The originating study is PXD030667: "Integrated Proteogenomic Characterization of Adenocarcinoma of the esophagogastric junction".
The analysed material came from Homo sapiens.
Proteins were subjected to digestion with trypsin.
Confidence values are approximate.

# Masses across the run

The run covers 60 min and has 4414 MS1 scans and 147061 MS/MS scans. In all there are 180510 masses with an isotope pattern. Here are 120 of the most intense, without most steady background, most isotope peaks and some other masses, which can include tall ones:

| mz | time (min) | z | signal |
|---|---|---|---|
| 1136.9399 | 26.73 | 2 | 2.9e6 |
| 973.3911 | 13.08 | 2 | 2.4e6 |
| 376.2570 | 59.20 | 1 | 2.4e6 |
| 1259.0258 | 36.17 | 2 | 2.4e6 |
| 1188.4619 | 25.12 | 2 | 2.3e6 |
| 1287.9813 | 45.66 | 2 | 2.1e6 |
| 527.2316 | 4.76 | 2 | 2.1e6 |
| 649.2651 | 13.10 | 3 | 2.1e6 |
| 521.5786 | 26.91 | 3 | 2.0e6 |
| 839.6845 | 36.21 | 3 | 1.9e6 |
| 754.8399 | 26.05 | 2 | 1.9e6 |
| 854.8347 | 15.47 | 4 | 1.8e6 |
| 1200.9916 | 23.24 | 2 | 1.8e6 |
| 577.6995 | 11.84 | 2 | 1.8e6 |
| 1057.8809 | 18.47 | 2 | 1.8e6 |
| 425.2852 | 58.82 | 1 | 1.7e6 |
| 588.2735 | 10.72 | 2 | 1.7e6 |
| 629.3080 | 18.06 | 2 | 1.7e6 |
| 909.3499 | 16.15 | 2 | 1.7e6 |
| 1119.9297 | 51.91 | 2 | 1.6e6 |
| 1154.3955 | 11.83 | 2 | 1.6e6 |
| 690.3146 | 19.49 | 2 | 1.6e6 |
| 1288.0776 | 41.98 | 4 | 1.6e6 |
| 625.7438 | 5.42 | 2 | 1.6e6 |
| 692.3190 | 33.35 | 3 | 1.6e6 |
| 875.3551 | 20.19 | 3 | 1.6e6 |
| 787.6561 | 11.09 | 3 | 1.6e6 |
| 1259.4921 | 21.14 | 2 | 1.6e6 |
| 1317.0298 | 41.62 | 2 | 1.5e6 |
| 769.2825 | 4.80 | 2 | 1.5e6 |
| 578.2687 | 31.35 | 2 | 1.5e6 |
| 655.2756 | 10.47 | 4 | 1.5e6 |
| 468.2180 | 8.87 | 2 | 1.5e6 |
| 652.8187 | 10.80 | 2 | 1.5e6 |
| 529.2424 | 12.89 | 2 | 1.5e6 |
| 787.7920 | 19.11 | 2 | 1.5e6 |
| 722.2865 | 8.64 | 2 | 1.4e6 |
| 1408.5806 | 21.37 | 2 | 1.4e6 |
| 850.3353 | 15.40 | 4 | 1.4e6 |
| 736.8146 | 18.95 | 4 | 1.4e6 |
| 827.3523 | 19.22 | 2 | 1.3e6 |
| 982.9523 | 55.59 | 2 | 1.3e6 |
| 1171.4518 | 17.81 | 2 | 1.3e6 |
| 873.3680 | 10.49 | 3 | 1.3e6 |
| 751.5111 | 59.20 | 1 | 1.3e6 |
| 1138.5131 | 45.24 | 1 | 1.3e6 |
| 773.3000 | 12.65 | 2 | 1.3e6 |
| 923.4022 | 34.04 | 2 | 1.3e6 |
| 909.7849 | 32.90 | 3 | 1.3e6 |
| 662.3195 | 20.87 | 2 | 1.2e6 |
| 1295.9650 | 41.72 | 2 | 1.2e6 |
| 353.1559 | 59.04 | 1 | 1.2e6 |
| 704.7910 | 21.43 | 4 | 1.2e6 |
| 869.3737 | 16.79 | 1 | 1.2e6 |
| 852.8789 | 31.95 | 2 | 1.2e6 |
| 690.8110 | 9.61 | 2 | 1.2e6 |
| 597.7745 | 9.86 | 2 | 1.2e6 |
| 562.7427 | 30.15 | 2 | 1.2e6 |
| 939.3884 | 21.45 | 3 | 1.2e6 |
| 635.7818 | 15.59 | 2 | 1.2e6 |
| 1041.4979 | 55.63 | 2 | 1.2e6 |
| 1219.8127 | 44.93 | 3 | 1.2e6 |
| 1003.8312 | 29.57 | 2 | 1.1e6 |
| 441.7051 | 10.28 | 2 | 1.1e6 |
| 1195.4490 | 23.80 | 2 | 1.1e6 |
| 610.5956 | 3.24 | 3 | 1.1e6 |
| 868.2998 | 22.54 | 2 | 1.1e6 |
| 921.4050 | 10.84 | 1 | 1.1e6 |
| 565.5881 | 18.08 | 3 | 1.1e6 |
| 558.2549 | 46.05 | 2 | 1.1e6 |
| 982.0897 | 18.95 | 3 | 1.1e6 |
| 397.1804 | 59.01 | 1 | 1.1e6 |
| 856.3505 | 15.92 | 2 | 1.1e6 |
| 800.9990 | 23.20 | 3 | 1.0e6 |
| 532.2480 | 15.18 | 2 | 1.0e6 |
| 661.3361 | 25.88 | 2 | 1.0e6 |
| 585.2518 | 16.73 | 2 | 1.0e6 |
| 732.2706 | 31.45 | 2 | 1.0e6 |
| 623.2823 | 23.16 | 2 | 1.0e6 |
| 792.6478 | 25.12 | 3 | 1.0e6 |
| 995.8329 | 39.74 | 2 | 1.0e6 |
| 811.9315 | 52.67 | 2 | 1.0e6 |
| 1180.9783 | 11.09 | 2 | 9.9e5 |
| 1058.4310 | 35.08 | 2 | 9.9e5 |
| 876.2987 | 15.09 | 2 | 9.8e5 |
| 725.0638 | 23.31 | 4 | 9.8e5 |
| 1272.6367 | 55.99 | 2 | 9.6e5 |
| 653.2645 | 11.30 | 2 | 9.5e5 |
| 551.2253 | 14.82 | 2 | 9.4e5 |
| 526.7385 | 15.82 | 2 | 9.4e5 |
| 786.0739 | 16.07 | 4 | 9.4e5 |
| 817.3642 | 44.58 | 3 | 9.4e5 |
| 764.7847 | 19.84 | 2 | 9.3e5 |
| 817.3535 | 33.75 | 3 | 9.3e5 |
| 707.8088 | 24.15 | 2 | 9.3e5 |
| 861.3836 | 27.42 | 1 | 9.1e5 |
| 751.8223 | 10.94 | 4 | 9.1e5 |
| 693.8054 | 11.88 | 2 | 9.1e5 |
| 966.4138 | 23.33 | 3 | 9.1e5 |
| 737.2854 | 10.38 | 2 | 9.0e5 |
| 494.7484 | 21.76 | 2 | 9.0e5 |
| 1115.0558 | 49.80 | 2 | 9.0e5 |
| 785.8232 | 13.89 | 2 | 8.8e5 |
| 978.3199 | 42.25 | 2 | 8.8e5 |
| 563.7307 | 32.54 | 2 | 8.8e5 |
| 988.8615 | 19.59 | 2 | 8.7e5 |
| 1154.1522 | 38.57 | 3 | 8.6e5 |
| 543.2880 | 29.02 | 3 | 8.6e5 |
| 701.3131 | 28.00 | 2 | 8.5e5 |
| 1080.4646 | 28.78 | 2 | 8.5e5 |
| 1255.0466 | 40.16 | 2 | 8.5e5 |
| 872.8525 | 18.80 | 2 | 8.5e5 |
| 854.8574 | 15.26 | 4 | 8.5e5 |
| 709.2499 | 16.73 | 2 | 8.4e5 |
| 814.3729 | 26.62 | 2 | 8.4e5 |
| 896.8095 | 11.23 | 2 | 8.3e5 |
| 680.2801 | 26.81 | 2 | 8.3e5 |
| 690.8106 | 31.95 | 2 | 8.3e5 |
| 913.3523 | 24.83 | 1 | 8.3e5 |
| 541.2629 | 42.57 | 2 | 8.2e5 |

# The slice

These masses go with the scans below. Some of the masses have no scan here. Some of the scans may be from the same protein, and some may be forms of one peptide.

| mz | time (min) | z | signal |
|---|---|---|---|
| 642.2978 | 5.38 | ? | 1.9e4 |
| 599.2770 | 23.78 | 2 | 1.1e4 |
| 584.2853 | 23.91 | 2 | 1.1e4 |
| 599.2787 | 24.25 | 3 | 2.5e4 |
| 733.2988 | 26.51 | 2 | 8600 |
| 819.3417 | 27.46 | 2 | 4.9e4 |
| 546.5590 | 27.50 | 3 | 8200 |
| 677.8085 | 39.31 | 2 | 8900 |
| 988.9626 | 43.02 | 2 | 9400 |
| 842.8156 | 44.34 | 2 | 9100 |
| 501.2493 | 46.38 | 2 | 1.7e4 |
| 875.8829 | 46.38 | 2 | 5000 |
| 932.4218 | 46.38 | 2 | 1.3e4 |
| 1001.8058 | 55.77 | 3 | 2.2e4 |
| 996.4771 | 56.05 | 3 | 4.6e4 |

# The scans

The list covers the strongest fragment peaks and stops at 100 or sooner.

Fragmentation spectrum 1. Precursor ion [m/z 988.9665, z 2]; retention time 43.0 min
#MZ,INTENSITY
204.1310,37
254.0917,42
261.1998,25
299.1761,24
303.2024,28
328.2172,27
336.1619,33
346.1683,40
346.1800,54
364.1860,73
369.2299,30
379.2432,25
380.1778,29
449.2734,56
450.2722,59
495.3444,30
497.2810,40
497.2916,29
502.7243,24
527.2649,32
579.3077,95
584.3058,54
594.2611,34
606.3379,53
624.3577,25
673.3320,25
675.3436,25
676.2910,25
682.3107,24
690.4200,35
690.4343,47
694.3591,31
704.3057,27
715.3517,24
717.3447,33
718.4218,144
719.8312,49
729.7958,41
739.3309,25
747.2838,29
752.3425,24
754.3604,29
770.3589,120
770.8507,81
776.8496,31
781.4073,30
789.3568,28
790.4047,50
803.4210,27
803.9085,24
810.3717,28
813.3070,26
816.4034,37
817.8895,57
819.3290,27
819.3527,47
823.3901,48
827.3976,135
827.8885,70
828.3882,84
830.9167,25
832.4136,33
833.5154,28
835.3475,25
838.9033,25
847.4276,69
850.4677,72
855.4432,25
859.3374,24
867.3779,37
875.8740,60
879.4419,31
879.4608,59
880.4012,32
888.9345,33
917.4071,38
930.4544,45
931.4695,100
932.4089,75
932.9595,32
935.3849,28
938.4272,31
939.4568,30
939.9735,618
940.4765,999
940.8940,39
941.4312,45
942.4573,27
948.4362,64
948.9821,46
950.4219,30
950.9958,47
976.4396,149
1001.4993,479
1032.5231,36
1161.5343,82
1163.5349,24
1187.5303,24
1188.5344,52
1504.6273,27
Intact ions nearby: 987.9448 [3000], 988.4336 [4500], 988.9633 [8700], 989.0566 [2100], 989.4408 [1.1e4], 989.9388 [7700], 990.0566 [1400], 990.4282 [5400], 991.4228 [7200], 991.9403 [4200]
Peaks accounted for: y3 +GVK (303.2024); y4 +F (450.2722); y5 +E (579.3077); y8 +PGG (790.4047); y9 +G (847.4276); y11 +PG (1001.4993); y12 +C(+57.02) (1161.5343); y16++ (819.3527); y17++ +L (875.8740); y18++ +I (932.4089); b7 (816.4034); b8 +C(+57.02) (976.4396); b11 +PGG (1187.5303); b11++ (594.2611); y7-H2O (675.3436); y15-H3PO4++ (719.8312); y16-H3PO4++ (770.3589); y17-NH3++ (867.3779); b7-H3PO4 (718.4218); b10-H3PO4 (1032.5231); b15-H3PO4++ (715.3517); a8 (948.4362); prec-H3PO4++ (939.9735); prec-H3PO4++ isotope (940.4765)
What it could be:
* IILTAS(+79.97)HC(+57.02)PGGPGGEFGVK (0.95)

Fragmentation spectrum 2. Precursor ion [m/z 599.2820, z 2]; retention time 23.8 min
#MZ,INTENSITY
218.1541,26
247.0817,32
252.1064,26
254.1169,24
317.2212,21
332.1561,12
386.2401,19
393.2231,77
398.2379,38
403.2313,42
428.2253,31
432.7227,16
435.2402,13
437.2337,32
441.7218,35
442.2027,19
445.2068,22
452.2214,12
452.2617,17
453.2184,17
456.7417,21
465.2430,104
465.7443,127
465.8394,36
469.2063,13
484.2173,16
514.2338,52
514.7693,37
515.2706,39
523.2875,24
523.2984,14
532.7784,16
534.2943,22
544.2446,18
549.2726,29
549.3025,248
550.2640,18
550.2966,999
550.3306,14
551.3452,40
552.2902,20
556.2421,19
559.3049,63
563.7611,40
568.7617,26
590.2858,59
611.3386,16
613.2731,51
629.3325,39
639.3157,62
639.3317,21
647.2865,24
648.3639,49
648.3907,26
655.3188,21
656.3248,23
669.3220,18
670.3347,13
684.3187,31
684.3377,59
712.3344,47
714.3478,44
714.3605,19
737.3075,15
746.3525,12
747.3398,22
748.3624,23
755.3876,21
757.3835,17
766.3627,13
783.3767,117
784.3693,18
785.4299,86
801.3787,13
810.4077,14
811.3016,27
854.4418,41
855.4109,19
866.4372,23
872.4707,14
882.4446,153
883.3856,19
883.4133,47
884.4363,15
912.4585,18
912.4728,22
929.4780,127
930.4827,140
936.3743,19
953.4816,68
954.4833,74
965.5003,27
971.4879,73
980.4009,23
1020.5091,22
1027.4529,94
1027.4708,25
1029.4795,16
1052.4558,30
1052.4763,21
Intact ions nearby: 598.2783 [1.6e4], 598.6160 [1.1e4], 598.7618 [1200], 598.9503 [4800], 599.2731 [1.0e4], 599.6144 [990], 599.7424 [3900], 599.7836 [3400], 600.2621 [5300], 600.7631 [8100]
Peaks accounted for: y2 +AK (218.1541); y3 +V (317.2212); y4 +S(+79.97) (484.2173); y5 +Y (647.2865); y6 +V (746.3525); y7 +H (883.4133); y7++ (442.2027); y9 +GS (1027.4529); y9++ (514.2338); y10++ +V (563.7611); b5 (452.2214); b7 +VY (714.3605); y4-H3PO4 (386.2401); y5-H3PO4 (549.3025); y6-H3PO4 (648.3639); y7-H3PO4 (785.4299); y7-H3PO4++ (393.2231); y8-H3PO4 (872.4707); y9-H3PO4 (929.4780); y9-H3PO4++ (465.2430); b8-H3PO4 (783.3767); b9-H3PO4 (882.4446); b9-H3PO4++ (441.7218); b10-H3PO4 (953.4816); prec-H3PO4++ (550.2966); prec-H2O++ (590.2858); y9-H3PO4 isotope (930.4827); b10-H3PO4 isotope (954.4833)
What it could be:
* AVGSHVYS(+79.97)VAK (0.99)

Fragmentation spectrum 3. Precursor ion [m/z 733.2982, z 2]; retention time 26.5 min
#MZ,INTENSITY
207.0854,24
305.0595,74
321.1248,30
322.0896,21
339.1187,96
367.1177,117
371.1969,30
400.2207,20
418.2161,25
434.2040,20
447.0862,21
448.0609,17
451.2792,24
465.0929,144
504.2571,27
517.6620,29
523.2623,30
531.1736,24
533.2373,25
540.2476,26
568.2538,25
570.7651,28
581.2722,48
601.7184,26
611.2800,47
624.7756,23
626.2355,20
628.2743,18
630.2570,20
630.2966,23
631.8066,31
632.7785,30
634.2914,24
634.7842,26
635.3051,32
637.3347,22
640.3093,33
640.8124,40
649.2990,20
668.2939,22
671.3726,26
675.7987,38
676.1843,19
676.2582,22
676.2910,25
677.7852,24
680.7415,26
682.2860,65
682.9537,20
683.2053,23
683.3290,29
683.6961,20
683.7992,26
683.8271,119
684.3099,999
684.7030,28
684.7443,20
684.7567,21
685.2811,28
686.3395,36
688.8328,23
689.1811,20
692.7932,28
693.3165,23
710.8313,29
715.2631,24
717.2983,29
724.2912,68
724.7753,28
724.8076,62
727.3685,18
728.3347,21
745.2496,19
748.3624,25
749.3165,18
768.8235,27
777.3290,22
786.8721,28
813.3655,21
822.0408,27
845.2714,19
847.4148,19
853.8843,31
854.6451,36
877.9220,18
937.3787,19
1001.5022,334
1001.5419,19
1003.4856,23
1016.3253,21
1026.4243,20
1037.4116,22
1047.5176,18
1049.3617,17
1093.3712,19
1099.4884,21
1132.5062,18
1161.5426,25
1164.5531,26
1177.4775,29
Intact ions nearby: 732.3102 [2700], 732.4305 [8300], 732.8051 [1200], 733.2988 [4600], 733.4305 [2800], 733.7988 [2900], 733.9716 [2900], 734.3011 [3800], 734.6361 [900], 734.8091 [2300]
Peaks accounted for: y9 (847.4148); y11 +PG (1001.5022); y12 +C(+57.02) (1161.5426); y12++ (581.2722); b2 +S(+79.97)H (305.0595); b3 +C(+57.02) (465.0929); b6 +PGG (676.1843); b10 (1016.3253); b2-H3PO4 (207.0854); b3-H3PO4 (367.1177); b3-H2O (447.0862); b12-H2O++ (601.7184); prec-H3PO4++ (684.3099); prec-H2O++ (724.2912); prec-NH3++ (724.7753)
What it could be:
* S(+79.97)HC(+57.02)PGGPGGEFGVK (0.35)
* something unlisted (0.65)

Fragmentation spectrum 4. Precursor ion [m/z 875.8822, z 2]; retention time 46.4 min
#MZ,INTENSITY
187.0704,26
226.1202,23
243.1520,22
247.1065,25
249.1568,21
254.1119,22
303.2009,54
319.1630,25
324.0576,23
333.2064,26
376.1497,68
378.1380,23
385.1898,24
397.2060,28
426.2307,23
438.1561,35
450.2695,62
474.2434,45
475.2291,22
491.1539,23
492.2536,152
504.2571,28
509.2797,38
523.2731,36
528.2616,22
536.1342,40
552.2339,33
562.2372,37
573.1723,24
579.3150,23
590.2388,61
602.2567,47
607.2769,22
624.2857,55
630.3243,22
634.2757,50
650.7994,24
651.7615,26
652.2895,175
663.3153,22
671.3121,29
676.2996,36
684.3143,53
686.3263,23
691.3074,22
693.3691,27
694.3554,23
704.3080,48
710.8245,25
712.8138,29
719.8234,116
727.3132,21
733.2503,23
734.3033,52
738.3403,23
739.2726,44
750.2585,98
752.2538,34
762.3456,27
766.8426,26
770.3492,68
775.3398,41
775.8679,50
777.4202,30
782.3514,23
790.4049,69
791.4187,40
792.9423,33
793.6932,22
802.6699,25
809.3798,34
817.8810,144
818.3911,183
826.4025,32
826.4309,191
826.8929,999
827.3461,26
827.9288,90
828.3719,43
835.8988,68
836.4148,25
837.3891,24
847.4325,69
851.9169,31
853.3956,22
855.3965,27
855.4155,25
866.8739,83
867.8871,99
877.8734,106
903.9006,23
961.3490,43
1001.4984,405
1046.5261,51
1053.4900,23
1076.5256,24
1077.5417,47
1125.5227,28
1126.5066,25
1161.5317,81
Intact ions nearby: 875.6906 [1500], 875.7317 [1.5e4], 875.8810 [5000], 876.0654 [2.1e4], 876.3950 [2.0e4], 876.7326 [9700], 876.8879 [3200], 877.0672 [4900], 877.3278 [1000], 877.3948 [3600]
Compared with scan 1, the neutral mass is about 226.17 Da lighter. The peaks in common include scan 1's y3, y4, y5, y8, y9, y11 and y12. Moved by the same mass: scan 1's b7 to 590.2388 (b5 here), b8 to 750.2585 (b6 here), b11 to 961.3490 (b9 here).
Peaks accounted for: y3 +GVK (303.2009); y4 +F (450.2695); y5 +E (579.3150); y7 +GG (693.3691); y8 +P (790.4049); y9 +G (847.4325); y11 +PG (1001.4984); y12 +C(+57.02) (1161.5317); b5 (590.2388); b6 +C(+57.02) (750.2585); b9 +PGG (961.3490); y14-H3PO4++ (684.3143); y15-H3PO4++ (719.8234); y16-H3PO4++ (770.3492); b5-H3PO4 (492.2536); b6-H3PO4 (652.2895); b13-H3PO4++ (602.2567); b15-H3PO4++ (704.3080); a5 (562.2372); prec-H3PO4++ (826.8929); prec-H2O++ (866.8739); internal GE (187.0704); internal AS(+79.97)HC(+57.02) (536.1342)
What it could be:
* LTAS(+79.97)HC(+57.02)PGGPGGEFGVK (0.98)

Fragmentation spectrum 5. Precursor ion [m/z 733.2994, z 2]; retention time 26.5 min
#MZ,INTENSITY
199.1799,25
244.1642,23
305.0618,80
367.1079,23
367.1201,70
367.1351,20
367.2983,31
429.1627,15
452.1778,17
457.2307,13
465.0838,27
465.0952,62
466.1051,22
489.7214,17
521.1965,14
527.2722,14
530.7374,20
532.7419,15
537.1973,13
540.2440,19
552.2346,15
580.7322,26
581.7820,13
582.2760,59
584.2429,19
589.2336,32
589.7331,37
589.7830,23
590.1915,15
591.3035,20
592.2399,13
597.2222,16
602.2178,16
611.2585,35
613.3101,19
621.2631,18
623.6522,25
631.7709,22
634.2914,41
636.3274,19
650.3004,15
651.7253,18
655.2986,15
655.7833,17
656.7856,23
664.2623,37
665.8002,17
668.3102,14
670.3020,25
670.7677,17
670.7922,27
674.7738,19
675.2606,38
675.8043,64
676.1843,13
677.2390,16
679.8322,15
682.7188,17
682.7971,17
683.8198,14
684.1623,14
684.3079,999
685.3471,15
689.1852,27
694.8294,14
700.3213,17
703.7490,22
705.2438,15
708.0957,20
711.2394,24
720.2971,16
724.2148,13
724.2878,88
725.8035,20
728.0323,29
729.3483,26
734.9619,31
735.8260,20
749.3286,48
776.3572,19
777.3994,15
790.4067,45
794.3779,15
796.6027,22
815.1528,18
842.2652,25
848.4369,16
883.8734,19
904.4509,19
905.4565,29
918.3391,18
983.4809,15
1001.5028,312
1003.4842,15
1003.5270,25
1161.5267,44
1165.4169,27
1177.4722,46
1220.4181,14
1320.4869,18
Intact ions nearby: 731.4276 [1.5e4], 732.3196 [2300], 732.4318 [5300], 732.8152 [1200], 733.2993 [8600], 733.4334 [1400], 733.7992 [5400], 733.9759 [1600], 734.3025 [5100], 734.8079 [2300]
Relative to scan 4, the neutral mass is about 285.17 Da lighter. Recurring here: scan 4's y8, y11 and y12. Moved by the same mass: that scan's b6 to 465.0952 (b3 here), b9 to 676.1843 (b6 here).
Peaks accounted for: y6 (636.3274); y8 +PG (790.4067); y10 +GG (904.4509); y11 +P (1001.5028); y12 +C(+57.02) (1161.5267); b2 +S(+79.97)H (305.0618); b3 +C(+57.02) (465.0952); b6 +PGG (676.1843); b12 (1220.4181); y11-H2O (983.4809); b3-H3PO4 (367.1201); b5-H3PO4 (521.1965); b7-H3PO4 (675.2606); b10-H3PO4 (918.3391); b13-H3PO4++ (611.2585); prec-H3PO4++ (684.3079); prec-H2O++ (724.2878)
What it could be:
* S(+79.97)HC(+57.02)PGGPGGEFGVK (0.99)

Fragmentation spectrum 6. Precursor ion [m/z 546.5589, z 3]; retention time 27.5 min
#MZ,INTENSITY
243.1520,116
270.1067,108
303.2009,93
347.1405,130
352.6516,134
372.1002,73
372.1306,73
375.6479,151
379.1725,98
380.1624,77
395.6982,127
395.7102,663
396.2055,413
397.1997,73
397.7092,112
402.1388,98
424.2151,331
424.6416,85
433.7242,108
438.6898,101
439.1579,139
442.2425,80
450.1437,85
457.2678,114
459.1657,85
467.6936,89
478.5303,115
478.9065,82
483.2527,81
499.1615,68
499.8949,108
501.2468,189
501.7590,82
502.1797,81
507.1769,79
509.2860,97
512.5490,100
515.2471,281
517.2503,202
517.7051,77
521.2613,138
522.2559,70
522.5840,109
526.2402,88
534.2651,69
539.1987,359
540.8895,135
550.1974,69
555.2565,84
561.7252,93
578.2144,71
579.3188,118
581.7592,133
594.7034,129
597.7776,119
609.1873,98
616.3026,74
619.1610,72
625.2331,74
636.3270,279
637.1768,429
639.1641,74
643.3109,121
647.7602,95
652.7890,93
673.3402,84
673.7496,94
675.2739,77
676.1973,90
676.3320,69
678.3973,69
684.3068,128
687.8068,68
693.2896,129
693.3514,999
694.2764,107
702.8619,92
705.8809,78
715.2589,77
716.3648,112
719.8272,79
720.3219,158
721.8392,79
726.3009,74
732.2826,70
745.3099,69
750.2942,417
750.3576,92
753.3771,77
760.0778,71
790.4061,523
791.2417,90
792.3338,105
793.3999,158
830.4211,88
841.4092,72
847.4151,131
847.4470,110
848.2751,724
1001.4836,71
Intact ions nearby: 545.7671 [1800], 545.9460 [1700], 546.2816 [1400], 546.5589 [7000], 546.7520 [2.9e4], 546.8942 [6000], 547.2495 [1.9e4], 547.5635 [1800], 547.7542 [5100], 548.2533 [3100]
Against scan 4, this peptide measures about 113.09 Da lighter. Recurring here: that scan's y3, y5, y8, y9 and y11. Shifted by that mass: that scan's b6 to 637.1768 (b5 here).
Peaks accounted for: y3 +GVK (303.2009); y5 +EF (579.3188); y6 +G (636.3270); y7 +G (693.3514); y8 +P (790.4061); y8++ (395.7102); y9 +G (847.4151); y9++ (424.2151); y11 +PG (1001.4836); y11++ (501.2468); b5 (637.1768); b7 +PG (791.2417); b8 +G (848.2751); b8++ (424.6416); b12++ (594.7034); y7-NH3 (676.3320); y14-H3PO4++ (684.3068); y15-H3PO4++ (719.8272); b4-H3PO4 (379.1725); b5-H3PO4 (539.1987); b5-H2O (619.1610); b5-H3PO4++ (270.1067); b7-H3PO4 (693.2896); b7-H3PO4++ (347.1405); b8-H3PO4 (750.2942); b8-H3PO4++ (375.6479); b14-H3PO4++ (647.7602); prec-NH3+++ (540.8895); internal C(+57.02)PGG (372.1306)
What it could be:
* TAS(+79.97)HC(+57.02)PGGPGGEFGVK (0.95)

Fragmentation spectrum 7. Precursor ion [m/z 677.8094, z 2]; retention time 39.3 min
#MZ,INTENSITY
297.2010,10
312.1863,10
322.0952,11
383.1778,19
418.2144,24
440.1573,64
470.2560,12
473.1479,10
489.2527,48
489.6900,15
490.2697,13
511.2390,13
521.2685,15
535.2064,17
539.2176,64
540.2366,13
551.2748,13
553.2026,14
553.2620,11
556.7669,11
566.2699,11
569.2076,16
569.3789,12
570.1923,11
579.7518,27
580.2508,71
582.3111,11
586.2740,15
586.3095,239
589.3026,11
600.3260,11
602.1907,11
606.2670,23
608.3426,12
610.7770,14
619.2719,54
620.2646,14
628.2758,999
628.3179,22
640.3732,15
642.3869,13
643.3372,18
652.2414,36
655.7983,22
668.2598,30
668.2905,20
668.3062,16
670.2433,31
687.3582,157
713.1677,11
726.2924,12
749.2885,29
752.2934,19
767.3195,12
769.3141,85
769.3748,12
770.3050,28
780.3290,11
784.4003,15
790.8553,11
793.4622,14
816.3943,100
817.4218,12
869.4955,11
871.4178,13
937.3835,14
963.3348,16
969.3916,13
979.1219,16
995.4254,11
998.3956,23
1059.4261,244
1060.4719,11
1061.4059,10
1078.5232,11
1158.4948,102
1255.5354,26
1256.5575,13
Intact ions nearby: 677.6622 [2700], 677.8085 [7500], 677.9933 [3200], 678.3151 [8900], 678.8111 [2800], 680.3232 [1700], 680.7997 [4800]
Peaks accounted for: y3 +GWR (418.2144); y4 +A (489.2527); y5 +P (586.3095); y6 +T (687.3582); y7 +E (816.3943); y8 +Y(+79.97) (1059.4261); y9 +V (1158.4948); y9++ (579.7518); y10 +P (1255.5354); y10++ (628.2758); b4 (539.2176); b5 +E (668.2598); b6 +T (769.3141); b8 +PA (937.3835); y10-H2O++ (619.2719); internal PVY(+79.97) (440.1573); internal PVY(+79.97)ET (670.2433)
What it could be:
* VPVY(+79.97)ETPAGWR (0.99)

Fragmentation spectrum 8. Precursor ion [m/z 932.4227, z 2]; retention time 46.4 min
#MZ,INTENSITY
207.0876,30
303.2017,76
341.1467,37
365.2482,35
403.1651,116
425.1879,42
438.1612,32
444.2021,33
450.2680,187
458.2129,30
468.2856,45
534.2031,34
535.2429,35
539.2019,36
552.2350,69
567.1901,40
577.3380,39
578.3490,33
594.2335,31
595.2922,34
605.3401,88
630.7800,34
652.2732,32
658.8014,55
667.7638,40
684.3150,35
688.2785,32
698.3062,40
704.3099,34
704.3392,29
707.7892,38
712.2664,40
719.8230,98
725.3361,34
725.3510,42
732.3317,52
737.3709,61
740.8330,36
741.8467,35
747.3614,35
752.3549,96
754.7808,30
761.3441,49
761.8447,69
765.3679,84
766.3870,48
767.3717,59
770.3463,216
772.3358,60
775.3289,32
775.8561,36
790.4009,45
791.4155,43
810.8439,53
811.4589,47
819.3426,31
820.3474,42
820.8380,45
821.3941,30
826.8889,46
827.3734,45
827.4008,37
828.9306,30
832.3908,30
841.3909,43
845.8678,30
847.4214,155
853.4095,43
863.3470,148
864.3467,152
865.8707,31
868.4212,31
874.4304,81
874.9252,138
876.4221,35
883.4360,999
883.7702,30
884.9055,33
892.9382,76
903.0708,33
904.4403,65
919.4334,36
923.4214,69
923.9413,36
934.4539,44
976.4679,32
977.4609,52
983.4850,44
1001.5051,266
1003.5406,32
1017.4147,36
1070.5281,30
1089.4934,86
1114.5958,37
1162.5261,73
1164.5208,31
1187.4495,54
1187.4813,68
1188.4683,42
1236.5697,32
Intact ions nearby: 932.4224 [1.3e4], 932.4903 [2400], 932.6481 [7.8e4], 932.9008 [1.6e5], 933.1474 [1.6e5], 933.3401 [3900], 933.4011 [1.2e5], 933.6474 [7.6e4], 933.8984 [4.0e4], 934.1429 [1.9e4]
Against scan 4, this peptide measures about 113.08 Da heavier. The two peak together, so the shorter may have broken off the longer in the ion source. The peaks in common include scan 4's y3, y4, y8, y9 and y11. Shifted by that mass: that scan's b6 to 863.3470 (b7 here).
Peaks accounted for: y3 +GVK (303.2017); y4 +F (450.2680); y8 (790.4009); y9 +G (847.4214); y10 +G (904.4403); y11 +P (1001.5051); y16++ (819.3426); b7 (863.3470); b9 +PG (1017.4147); b14++ (707.7892); y11-H2O (983.4850); y14-H3PO4++ (684.3150); y15-H3PO4++ (719.8230); y16-H3PO4++ (770.3463); y16-NH3++ (810.8439); y17-H3PO4++ (826.8889); b5-H3PO4 (468.2856); b6-H3PO4 (605.3401); b7-H3PO4 (765.3679); b9-H3PO4 (919.4334); b10-H3PO4 (976.4679); b14-H3PO4++ (658.8014); b15-H3PO4++ (732.3317); b15-H2O++ (772.3358); prec-H3PO4++ (883.4360); prec-H2O++ (923.4214); b7 isotope (864.3467)
What it could be:
* ILTAS(+79.97)HC(+57.02)PGGPGGEFGVK (0.98)

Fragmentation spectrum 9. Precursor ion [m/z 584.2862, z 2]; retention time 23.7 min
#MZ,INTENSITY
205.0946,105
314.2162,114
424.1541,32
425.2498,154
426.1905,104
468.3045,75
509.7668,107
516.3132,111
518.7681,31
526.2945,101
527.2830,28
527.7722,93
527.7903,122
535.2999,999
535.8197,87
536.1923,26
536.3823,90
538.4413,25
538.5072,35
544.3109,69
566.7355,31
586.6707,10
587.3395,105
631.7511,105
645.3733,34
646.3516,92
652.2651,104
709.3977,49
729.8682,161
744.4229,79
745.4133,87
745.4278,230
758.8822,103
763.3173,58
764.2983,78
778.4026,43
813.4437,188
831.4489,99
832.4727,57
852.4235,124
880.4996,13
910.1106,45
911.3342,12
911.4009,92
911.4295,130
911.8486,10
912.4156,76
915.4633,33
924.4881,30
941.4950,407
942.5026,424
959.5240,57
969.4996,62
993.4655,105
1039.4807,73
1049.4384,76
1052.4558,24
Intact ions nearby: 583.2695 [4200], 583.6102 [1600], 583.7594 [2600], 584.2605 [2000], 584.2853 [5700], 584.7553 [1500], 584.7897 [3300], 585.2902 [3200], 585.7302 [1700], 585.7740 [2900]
Peaks accounted for: y4 (516.3132); y6 +VE (744.4229); y7 +S(+79.97) (911.4295); y8 +Q (1039.4807); b3 +KQS(+79.97) (424.1541); b5 +VE (652.2651); b8 +EIV (993.4655); y7-H3PO4 (813.4437); y8-H3PO4 (941.4950); b4-H3PO4 (425.2498); prec-H3PO4++ (535.2999); y8-H3PO4 isotope (942.5026)
What it could be:
* KQS(+79.97)VEEIVR (0.80)
* something unlisted (0.20)

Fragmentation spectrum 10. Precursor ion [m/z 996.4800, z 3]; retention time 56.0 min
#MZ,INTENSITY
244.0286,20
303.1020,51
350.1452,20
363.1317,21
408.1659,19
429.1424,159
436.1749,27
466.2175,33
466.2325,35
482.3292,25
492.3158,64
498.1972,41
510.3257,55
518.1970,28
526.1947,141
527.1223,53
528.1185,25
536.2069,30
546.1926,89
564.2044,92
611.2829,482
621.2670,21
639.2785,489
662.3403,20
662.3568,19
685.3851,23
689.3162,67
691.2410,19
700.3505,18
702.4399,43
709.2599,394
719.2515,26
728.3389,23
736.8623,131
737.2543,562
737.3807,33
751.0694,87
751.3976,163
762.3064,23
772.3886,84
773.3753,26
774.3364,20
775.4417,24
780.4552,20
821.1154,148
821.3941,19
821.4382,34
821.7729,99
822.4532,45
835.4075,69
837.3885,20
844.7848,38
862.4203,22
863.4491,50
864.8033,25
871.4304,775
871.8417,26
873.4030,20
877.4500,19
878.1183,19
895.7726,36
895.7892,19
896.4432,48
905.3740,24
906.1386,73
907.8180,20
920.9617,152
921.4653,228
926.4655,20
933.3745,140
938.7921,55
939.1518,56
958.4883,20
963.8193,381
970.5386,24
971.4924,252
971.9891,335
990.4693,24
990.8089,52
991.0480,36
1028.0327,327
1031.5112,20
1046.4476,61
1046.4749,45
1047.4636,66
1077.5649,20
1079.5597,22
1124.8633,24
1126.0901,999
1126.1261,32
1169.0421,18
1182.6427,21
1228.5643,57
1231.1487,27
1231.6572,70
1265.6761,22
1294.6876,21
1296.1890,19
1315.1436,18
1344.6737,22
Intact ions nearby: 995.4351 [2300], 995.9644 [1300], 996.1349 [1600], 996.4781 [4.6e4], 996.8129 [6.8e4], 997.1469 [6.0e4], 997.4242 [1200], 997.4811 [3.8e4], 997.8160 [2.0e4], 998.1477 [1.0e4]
Peaks accounted for: y14++ (736.8623); y15++ +A (772.3886); y17++ +PT (871.4304); y18++ +V (920.9617); y19++ +T (971.4924); y20++ +L (1028.0327); y21++ +V (1077.5649); y22++ +P (1126.0901); y23++ +I (1182.6427); y24++ +P (1231.1487); y27+++ +EGS(+79.97) (938.7921); b2 +(+42.01)-ME (303.1020); b4 +GS(+79.97) (527.1223); b6 +PI (737.2543); b8 +PV (933.3745); b9 +L (1046.4749); y14-NH3++ (728.3389); y17-H2O++ (862.4203); y25-H3PO4++ (1265.6761); b4-H3PO4 (429.1424); b5-H3PO4 (526.1947); b6-H3PO4 (639.2785); b6-H2O (719.2515); b8-H3PO4 (835.4075); b11-H2O (1228.5643); a6 (709.2599); prec-H3PO4+++ (963.8193); prec-H2O+++ (990.4693); prec-NH3+++ (990.8089); internal PVLTV (510.3257); y18++ isotope (921.4653); y19++ isotope (971.9891); y24++ isotope (1231.6572)
What it could be:
* (+42.01)-MEGS(+79.97)PIPVLTVPTAPYEDQRPAGGGGLR (0.90)

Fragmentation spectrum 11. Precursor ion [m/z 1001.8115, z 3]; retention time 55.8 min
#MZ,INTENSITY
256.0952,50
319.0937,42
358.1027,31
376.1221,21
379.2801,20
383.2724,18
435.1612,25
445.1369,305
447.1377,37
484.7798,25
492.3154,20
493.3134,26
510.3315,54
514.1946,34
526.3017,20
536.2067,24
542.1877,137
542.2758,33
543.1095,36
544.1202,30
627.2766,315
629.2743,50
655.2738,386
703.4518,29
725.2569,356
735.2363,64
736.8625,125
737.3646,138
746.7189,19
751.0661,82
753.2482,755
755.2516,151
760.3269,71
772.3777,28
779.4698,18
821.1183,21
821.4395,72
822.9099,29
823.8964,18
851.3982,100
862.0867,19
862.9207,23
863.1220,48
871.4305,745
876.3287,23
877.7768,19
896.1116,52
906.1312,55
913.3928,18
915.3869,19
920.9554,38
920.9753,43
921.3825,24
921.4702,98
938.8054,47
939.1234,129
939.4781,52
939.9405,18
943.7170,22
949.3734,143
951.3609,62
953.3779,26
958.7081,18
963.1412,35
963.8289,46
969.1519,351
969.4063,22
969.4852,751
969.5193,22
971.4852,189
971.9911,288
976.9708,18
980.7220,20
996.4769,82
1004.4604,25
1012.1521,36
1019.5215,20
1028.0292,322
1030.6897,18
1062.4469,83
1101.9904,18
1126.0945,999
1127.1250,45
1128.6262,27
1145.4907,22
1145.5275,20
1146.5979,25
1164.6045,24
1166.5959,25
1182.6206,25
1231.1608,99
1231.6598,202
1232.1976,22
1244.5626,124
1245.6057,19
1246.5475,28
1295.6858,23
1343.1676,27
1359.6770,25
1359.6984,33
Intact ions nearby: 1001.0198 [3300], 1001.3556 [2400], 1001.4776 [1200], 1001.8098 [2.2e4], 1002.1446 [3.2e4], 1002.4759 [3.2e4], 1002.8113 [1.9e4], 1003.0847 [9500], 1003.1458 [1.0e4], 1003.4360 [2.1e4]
Against scan 10, this peptide measures about 15.99 Da heavier. Recurring here: scan 10's y15++, y17++, y18++, y19++, y20++, y22++, y23++ and y24++. Shifted by that mass: that scan's b2 to 319.0937, b4 to 543.1095, b6 to 753.2482, b8 to 949.3734, b9 to 1062.4469.
Peaks accounted for: y10++ (484.7798); y11++ +D (542.2758); y14++ +PYE (736.8625); y15++ +A (772.3777); y16++ +T (822.9099); y17++ +P (871.4305); y18++ +V (920.9753); y19++ +T (971.4852); y20++ +L (1028.0292); y22++ +PV (1126.0945); y23++ +I (1182.6206); y24++ +P (1231.1608); y26++ +GS(+79.97) (1343.1676); b2 +(+42.01)-M(+15.99)E (319.0937); b3 +G (376.1221); b4 +S(+79.97) (543.1095); b6 +PI (753.2482); b8 +PV (949.3734); b9 +L (1062.4469); b22++ (1244.5626); y17-NH3++ (862.9207); y20-NH3++ (1019.5215); b3-H2O (358.1027); b4-H3PO4 (445.1369); b5-H3PO4 (542.1877); b6-H3PO4 (655.2738); b6-H2O (735.2363); b8-H3PO4 (851.3982); b10-H2O (1145.4907); b11-H3PO4 (1164.6045); a6 (725.2569); prec-H3PO4+++ (969.1519); internal GS(+79.97)PI (435.1612); y14++ isotope (737.3646); prec-H3PO4+++ isotope (969.4852); y19++ isotope (971.9911); y24++ isotope (1231.6598)
What it could be:
* (+42.01)-M(+15.99)EGS(+79.97)PIPVLTVPTAPYEDQRPAGGGGLR (0.99)

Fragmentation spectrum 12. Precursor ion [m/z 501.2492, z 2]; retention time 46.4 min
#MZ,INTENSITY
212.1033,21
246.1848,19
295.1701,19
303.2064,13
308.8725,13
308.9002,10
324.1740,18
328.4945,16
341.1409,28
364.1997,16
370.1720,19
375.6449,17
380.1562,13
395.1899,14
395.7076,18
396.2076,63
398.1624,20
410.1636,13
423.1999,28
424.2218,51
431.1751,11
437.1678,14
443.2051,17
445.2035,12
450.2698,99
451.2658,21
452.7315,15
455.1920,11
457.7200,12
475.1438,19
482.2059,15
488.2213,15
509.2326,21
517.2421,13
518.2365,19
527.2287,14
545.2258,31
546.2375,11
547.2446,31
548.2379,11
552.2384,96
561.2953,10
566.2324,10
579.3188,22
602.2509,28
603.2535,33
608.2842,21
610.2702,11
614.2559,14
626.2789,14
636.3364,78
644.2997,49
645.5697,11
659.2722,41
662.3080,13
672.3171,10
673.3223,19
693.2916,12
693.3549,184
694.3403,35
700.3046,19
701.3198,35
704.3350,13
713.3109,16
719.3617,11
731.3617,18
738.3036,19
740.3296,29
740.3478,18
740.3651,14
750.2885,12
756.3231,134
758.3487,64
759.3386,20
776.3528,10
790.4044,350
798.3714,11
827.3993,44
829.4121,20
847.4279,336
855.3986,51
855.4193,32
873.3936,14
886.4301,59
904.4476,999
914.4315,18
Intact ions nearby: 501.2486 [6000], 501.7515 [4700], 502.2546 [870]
Compared with scan 5, this peptide measures about 464.10 Da lighter. Recurring here: scan 5's y6, y8 and y10. Moved by the same mass: scan 5's b12 to 756.3231 (b9 here).
Peaks accounted for: y2 +VK (246.1848); y3 +G (303.2064); y4 +F (450.2698); y5 +E (579.3188); y6 +G (636.3364); y7 +G (693.3549); y8 +P (790.4044); y8++ (395.7076); y9 +G (847.4279); y9++ (424.2218); y10 +G (904.4476); y10++ (452.7315); b3 +PGG (212.1033); b6 +PGG (423.1999); b7 +E (552.2384); b9 +FG (756.3231); b10 +V (855.3986); y5-H2O (561.2953); y9-H2O (829.4121); y10-H2O (886.4301); a10 (827.3993)
What it could be:
* PGGPGGEFGVK (0.99)

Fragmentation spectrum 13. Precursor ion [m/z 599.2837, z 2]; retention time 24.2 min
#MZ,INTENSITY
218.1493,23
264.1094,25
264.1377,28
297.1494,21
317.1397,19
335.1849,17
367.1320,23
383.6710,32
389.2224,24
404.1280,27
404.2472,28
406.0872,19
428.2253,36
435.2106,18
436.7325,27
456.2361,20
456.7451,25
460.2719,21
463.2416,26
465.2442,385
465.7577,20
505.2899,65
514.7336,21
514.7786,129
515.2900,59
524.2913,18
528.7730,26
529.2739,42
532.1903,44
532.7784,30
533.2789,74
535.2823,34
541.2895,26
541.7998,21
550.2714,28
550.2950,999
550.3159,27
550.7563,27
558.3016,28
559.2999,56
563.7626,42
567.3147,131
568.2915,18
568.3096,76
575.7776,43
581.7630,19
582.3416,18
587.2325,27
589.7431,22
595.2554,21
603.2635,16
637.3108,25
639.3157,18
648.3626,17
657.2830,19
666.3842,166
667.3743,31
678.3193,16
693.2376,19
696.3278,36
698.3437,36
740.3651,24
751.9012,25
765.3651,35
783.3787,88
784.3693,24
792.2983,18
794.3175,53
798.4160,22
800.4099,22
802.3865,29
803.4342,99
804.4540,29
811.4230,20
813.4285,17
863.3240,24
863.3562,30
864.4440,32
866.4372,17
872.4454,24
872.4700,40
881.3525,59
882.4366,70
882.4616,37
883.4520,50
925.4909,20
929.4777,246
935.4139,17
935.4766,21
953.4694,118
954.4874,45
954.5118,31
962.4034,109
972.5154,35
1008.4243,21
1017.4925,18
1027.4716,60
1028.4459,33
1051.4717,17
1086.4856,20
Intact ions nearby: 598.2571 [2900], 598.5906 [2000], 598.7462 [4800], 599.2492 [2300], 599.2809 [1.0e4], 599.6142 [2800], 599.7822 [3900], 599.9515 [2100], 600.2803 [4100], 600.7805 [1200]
The same precursor as scan 2 and at about the same time. A modification may sit on another residue here, which would move the fragments between the two sites. Recurring here: that scan's y2, y9 and y10++.
Peaks accounted for: y2 +AK (218.1493); y4 +SV (404.2472); y5 +Y (567.3147); y6 +V (666.3842); y7 +H (803.4342); y9 +GS(+79.97) (1027.4716); y10++ +V (563.7626); b5 (532.1903); b7 +VY (794.3175); b8 +S (881.3525); b10 +VA (1051.4717); y6-H2O (648.3626); y8-H3PO4 (872.4700); y8-H3PO4++ (436.7325); y9-H3PO4 (929.4777); y9-H3PO4++ (465.2442); y10-H3PO4++ (514.7786); b6-H3PO4 (533.2789); b8-H3PO4 (783.3787); b8-H2O (863.3562); b9-H3PO4 (882.4366); b9-H2O (962.4034); b10-H3PO4 (953.4694); prec-H3PO4++ (550.2950)
What it could be:
* AVGS(+79.97)HVYSVAK (0.99)

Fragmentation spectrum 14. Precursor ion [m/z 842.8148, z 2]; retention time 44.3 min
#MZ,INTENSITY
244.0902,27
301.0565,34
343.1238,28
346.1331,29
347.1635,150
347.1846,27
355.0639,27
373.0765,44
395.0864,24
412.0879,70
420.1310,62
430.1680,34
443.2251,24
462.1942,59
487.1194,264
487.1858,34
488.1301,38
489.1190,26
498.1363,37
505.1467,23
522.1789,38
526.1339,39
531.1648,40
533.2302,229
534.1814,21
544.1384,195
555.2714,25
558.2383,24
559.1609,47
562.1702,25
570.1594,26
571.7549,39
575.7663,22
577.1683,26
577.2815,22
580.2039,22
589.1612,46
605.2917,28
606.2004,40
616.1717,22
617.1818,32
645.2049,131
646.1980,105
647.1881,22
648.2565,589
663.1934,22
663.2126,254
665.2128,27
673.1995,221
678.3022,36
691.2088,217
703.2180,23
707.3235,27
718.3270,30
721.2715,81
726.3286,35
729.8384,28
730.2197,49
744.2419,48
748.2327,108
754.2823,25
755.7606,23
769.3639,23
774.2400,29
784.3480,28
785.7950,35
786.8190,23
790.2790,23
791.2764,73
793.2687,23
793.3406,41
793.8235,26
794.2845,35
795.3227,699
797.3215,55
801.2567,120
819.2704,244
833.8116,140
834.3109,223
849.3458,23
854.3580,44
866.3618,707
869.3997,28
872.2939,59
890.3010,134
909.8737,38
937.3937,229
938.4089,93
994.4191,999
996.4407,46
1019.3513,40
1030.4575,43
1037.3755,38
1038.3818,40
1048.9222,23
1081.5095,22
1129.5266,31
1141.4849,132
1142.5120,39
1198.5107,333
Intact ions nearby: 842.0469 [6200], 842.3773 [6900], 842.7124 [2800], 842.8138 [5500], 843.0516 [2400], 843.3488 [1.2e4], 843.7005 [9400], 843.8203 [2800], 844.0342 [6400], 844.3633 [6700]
Peaks accounted for: y3 +GDR (347.1635); y4 +D (462.1942); y5 +A (533.2302); y6 +D (648.2565); y7 +F (795.3227); y8 +A (866.3618); y9 +A (937.3937); y10 +G (994.4191); y11 +F (1141.4849); y12 +G (1198.5107); y13++ +Y(+79.97) (721.2715); y14++ +E (785.7950); b3 +GGE (244.0902); b4 +Y(+79.97) (487.1194); b5 +G (544.1384); b6 +F (691.2088); b7 +G (748.2327); b8 +A (819.2704); b9 +A (890.3010); b10 +F (1037.3755); y8-NH3 (849.3458); b5-H2O (526.1339); b6-H2O (673.1995); b7-H2O (730.2197); b8-H2O (801.2567); b9-H2O (872.2939); b10-H2O (1019.3513); a6 (663.2126); a8 (791.2764); prec-H3PO4++ (793.8235); prec-H2O++ (833.8116); prec-NH3++ (834.3109); internal Y(+79.97)G (301.0565); internal EY(+79.97) (373.0765); internal Y(+79.97)GFG (505.1467); internal EY(+79.97)GF (577.1683); b10 isotope (1038.3818)
What it could be:
* GGEY(+79.97)GFGAAFDADGDR (0.99)

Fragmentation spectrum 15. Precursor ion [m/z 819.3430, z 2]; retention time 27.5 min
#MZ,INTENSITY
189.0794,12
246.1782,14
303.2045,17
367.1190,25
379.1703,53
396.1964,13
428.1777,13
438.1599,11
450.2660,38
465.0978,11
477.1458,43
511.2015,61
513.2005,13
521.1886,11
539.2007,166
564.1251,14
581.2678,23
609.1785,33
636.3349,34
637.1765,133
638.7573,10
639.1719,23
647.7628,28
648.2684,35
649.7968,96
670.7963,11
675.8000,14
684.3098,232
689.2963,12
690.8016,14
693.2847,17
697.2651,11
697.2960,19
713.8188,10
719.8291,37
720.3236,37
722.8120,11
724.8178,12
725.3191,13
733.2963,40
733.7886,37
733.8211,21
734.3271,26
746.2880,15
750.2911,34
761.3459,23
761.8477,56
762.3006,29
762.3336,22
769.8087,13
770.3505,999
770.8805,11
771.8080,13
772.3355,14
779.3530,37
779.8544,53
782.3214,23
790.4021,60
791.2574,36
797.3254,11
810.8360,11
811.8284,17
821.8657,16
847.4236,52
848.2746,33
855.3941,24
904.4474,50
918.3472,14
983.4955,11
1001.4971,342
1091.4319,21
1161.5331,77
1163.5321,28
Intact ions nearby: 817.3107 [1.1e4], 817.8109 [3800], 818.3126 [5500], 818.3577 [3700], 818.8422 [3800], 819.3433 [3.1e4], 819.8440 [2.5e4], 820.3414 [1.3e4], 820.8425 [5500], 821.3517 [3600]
Same neutral mass as scan 6, at another charge and at about the same time. Shared peaks include that scan's b5, b7, b8, y3, y6, y8, y9 and y11.
Peaks accounted for: y2 +VK (246.1782); y3 +G (303.2045); y4 +F (450.2660); y6 +GE (636.3349); y8 +PG (790.4021); y9 +G (847.4236); y10 +G (904.4474); y11 +P (1001.4971); y12 +C(+57.02) (1161.5331); y12++ (581.2678); y13++ +H (649.7968); y14++ +S(+79.97) (733.2963); b4 (477.1458); b5 +C(+57.02) (637.1765); b7 +PG (791.2574); b8 +G (848.2746); b15++ (746.2880); y11-H2O (983.4955); y14-H3PO4++ (684.3098); y15-H3PO4++ (719.8291); b4-H3PO4 (379.1703); b5-H3PO4 (539.2007); b7-H3PO4 (693.2847); b8-H3PO4 (750.2911); b11-H2O++ (521.1886); b14-H3PO4++ (647.7628); b15-H3PO4++ (697.2960); a5 (609.1785); prec-H3PO4++ (770.3505); prec-NH3++ (810.8360); b14-H3PO4++ isotope (648.2684)
What it could be:
* TAS(+79.97)HC(+57.02)PGGPGGEFGVK (0.99)

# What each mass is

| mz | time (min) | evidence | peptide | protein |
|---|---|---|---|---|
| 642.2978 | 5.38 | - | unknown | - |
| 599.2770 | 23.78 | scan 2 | AVGSHVYS(+79.97)VAK | PGM5 |
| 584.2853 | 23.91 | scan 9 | KQS(+79.97)VEEIVR (uncertain) | PGM5, if the peptide is right |
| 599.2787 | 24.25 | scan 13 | AVGS(+79.97)HVYSVAK | PGM5 |
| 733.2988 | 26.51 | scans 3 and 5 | S(+79.97)HC(+57.02)PGGPGGEFGVK | PGM5 |
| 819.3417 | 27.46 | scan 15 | TAS(+79.97)HC(+57.02)PGGPGGEFGVK | PGM5 |
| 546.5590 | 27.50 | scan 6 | TAS(+79.97)HC(+57.02)PGGPGGEFGVK | PGM5 |
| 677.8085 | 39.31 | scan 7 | VPVY(+79.97)ETPAGWR | PGM5 |
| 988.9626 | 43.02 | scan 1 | IILTAS(+79.97)HC(+57.02)PGGPGGEFGVK | PGM5 |
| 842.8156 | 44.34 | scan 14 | GGEY(+79.97)GFGAAFDADGDR | PGM5 |
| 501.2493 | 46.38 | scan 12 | PGGPGGEFGVK | PGM5 |
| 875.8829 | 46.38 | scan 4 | LTAS(+79.97)HC(+57.02)PGGPGGEFGVK | PGM5 |
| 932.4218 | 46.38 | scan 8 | ILTAS(+79.97)HC(+57.02)PGGPGGEFGVK | PGM5 |
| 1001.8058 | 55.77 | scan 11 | (+42.01)-M(+15.99)EGS(+79.97)PIPVLTVPTAPYEDQRPAGGGGLR | PGM5 |
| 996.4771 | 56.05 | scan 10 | (+42.01)-MEGS(+79.97)PIPVLTVPTAPYEDQRPAGGGGLR | PGM5 |

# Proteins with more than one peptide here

- Scans 1, 2, 4, 5, 6, 7, 8, 10, 11, 12, 13, 14 and 15: 10 peptides of Phosphoglucomutase-like protein 5 (PGM5, Q15124). These scans cover residues 1-28, 117-135, 283-298, 355-365 and 465-475 of its 567 residues. Scans 3 and 9 may belong here too.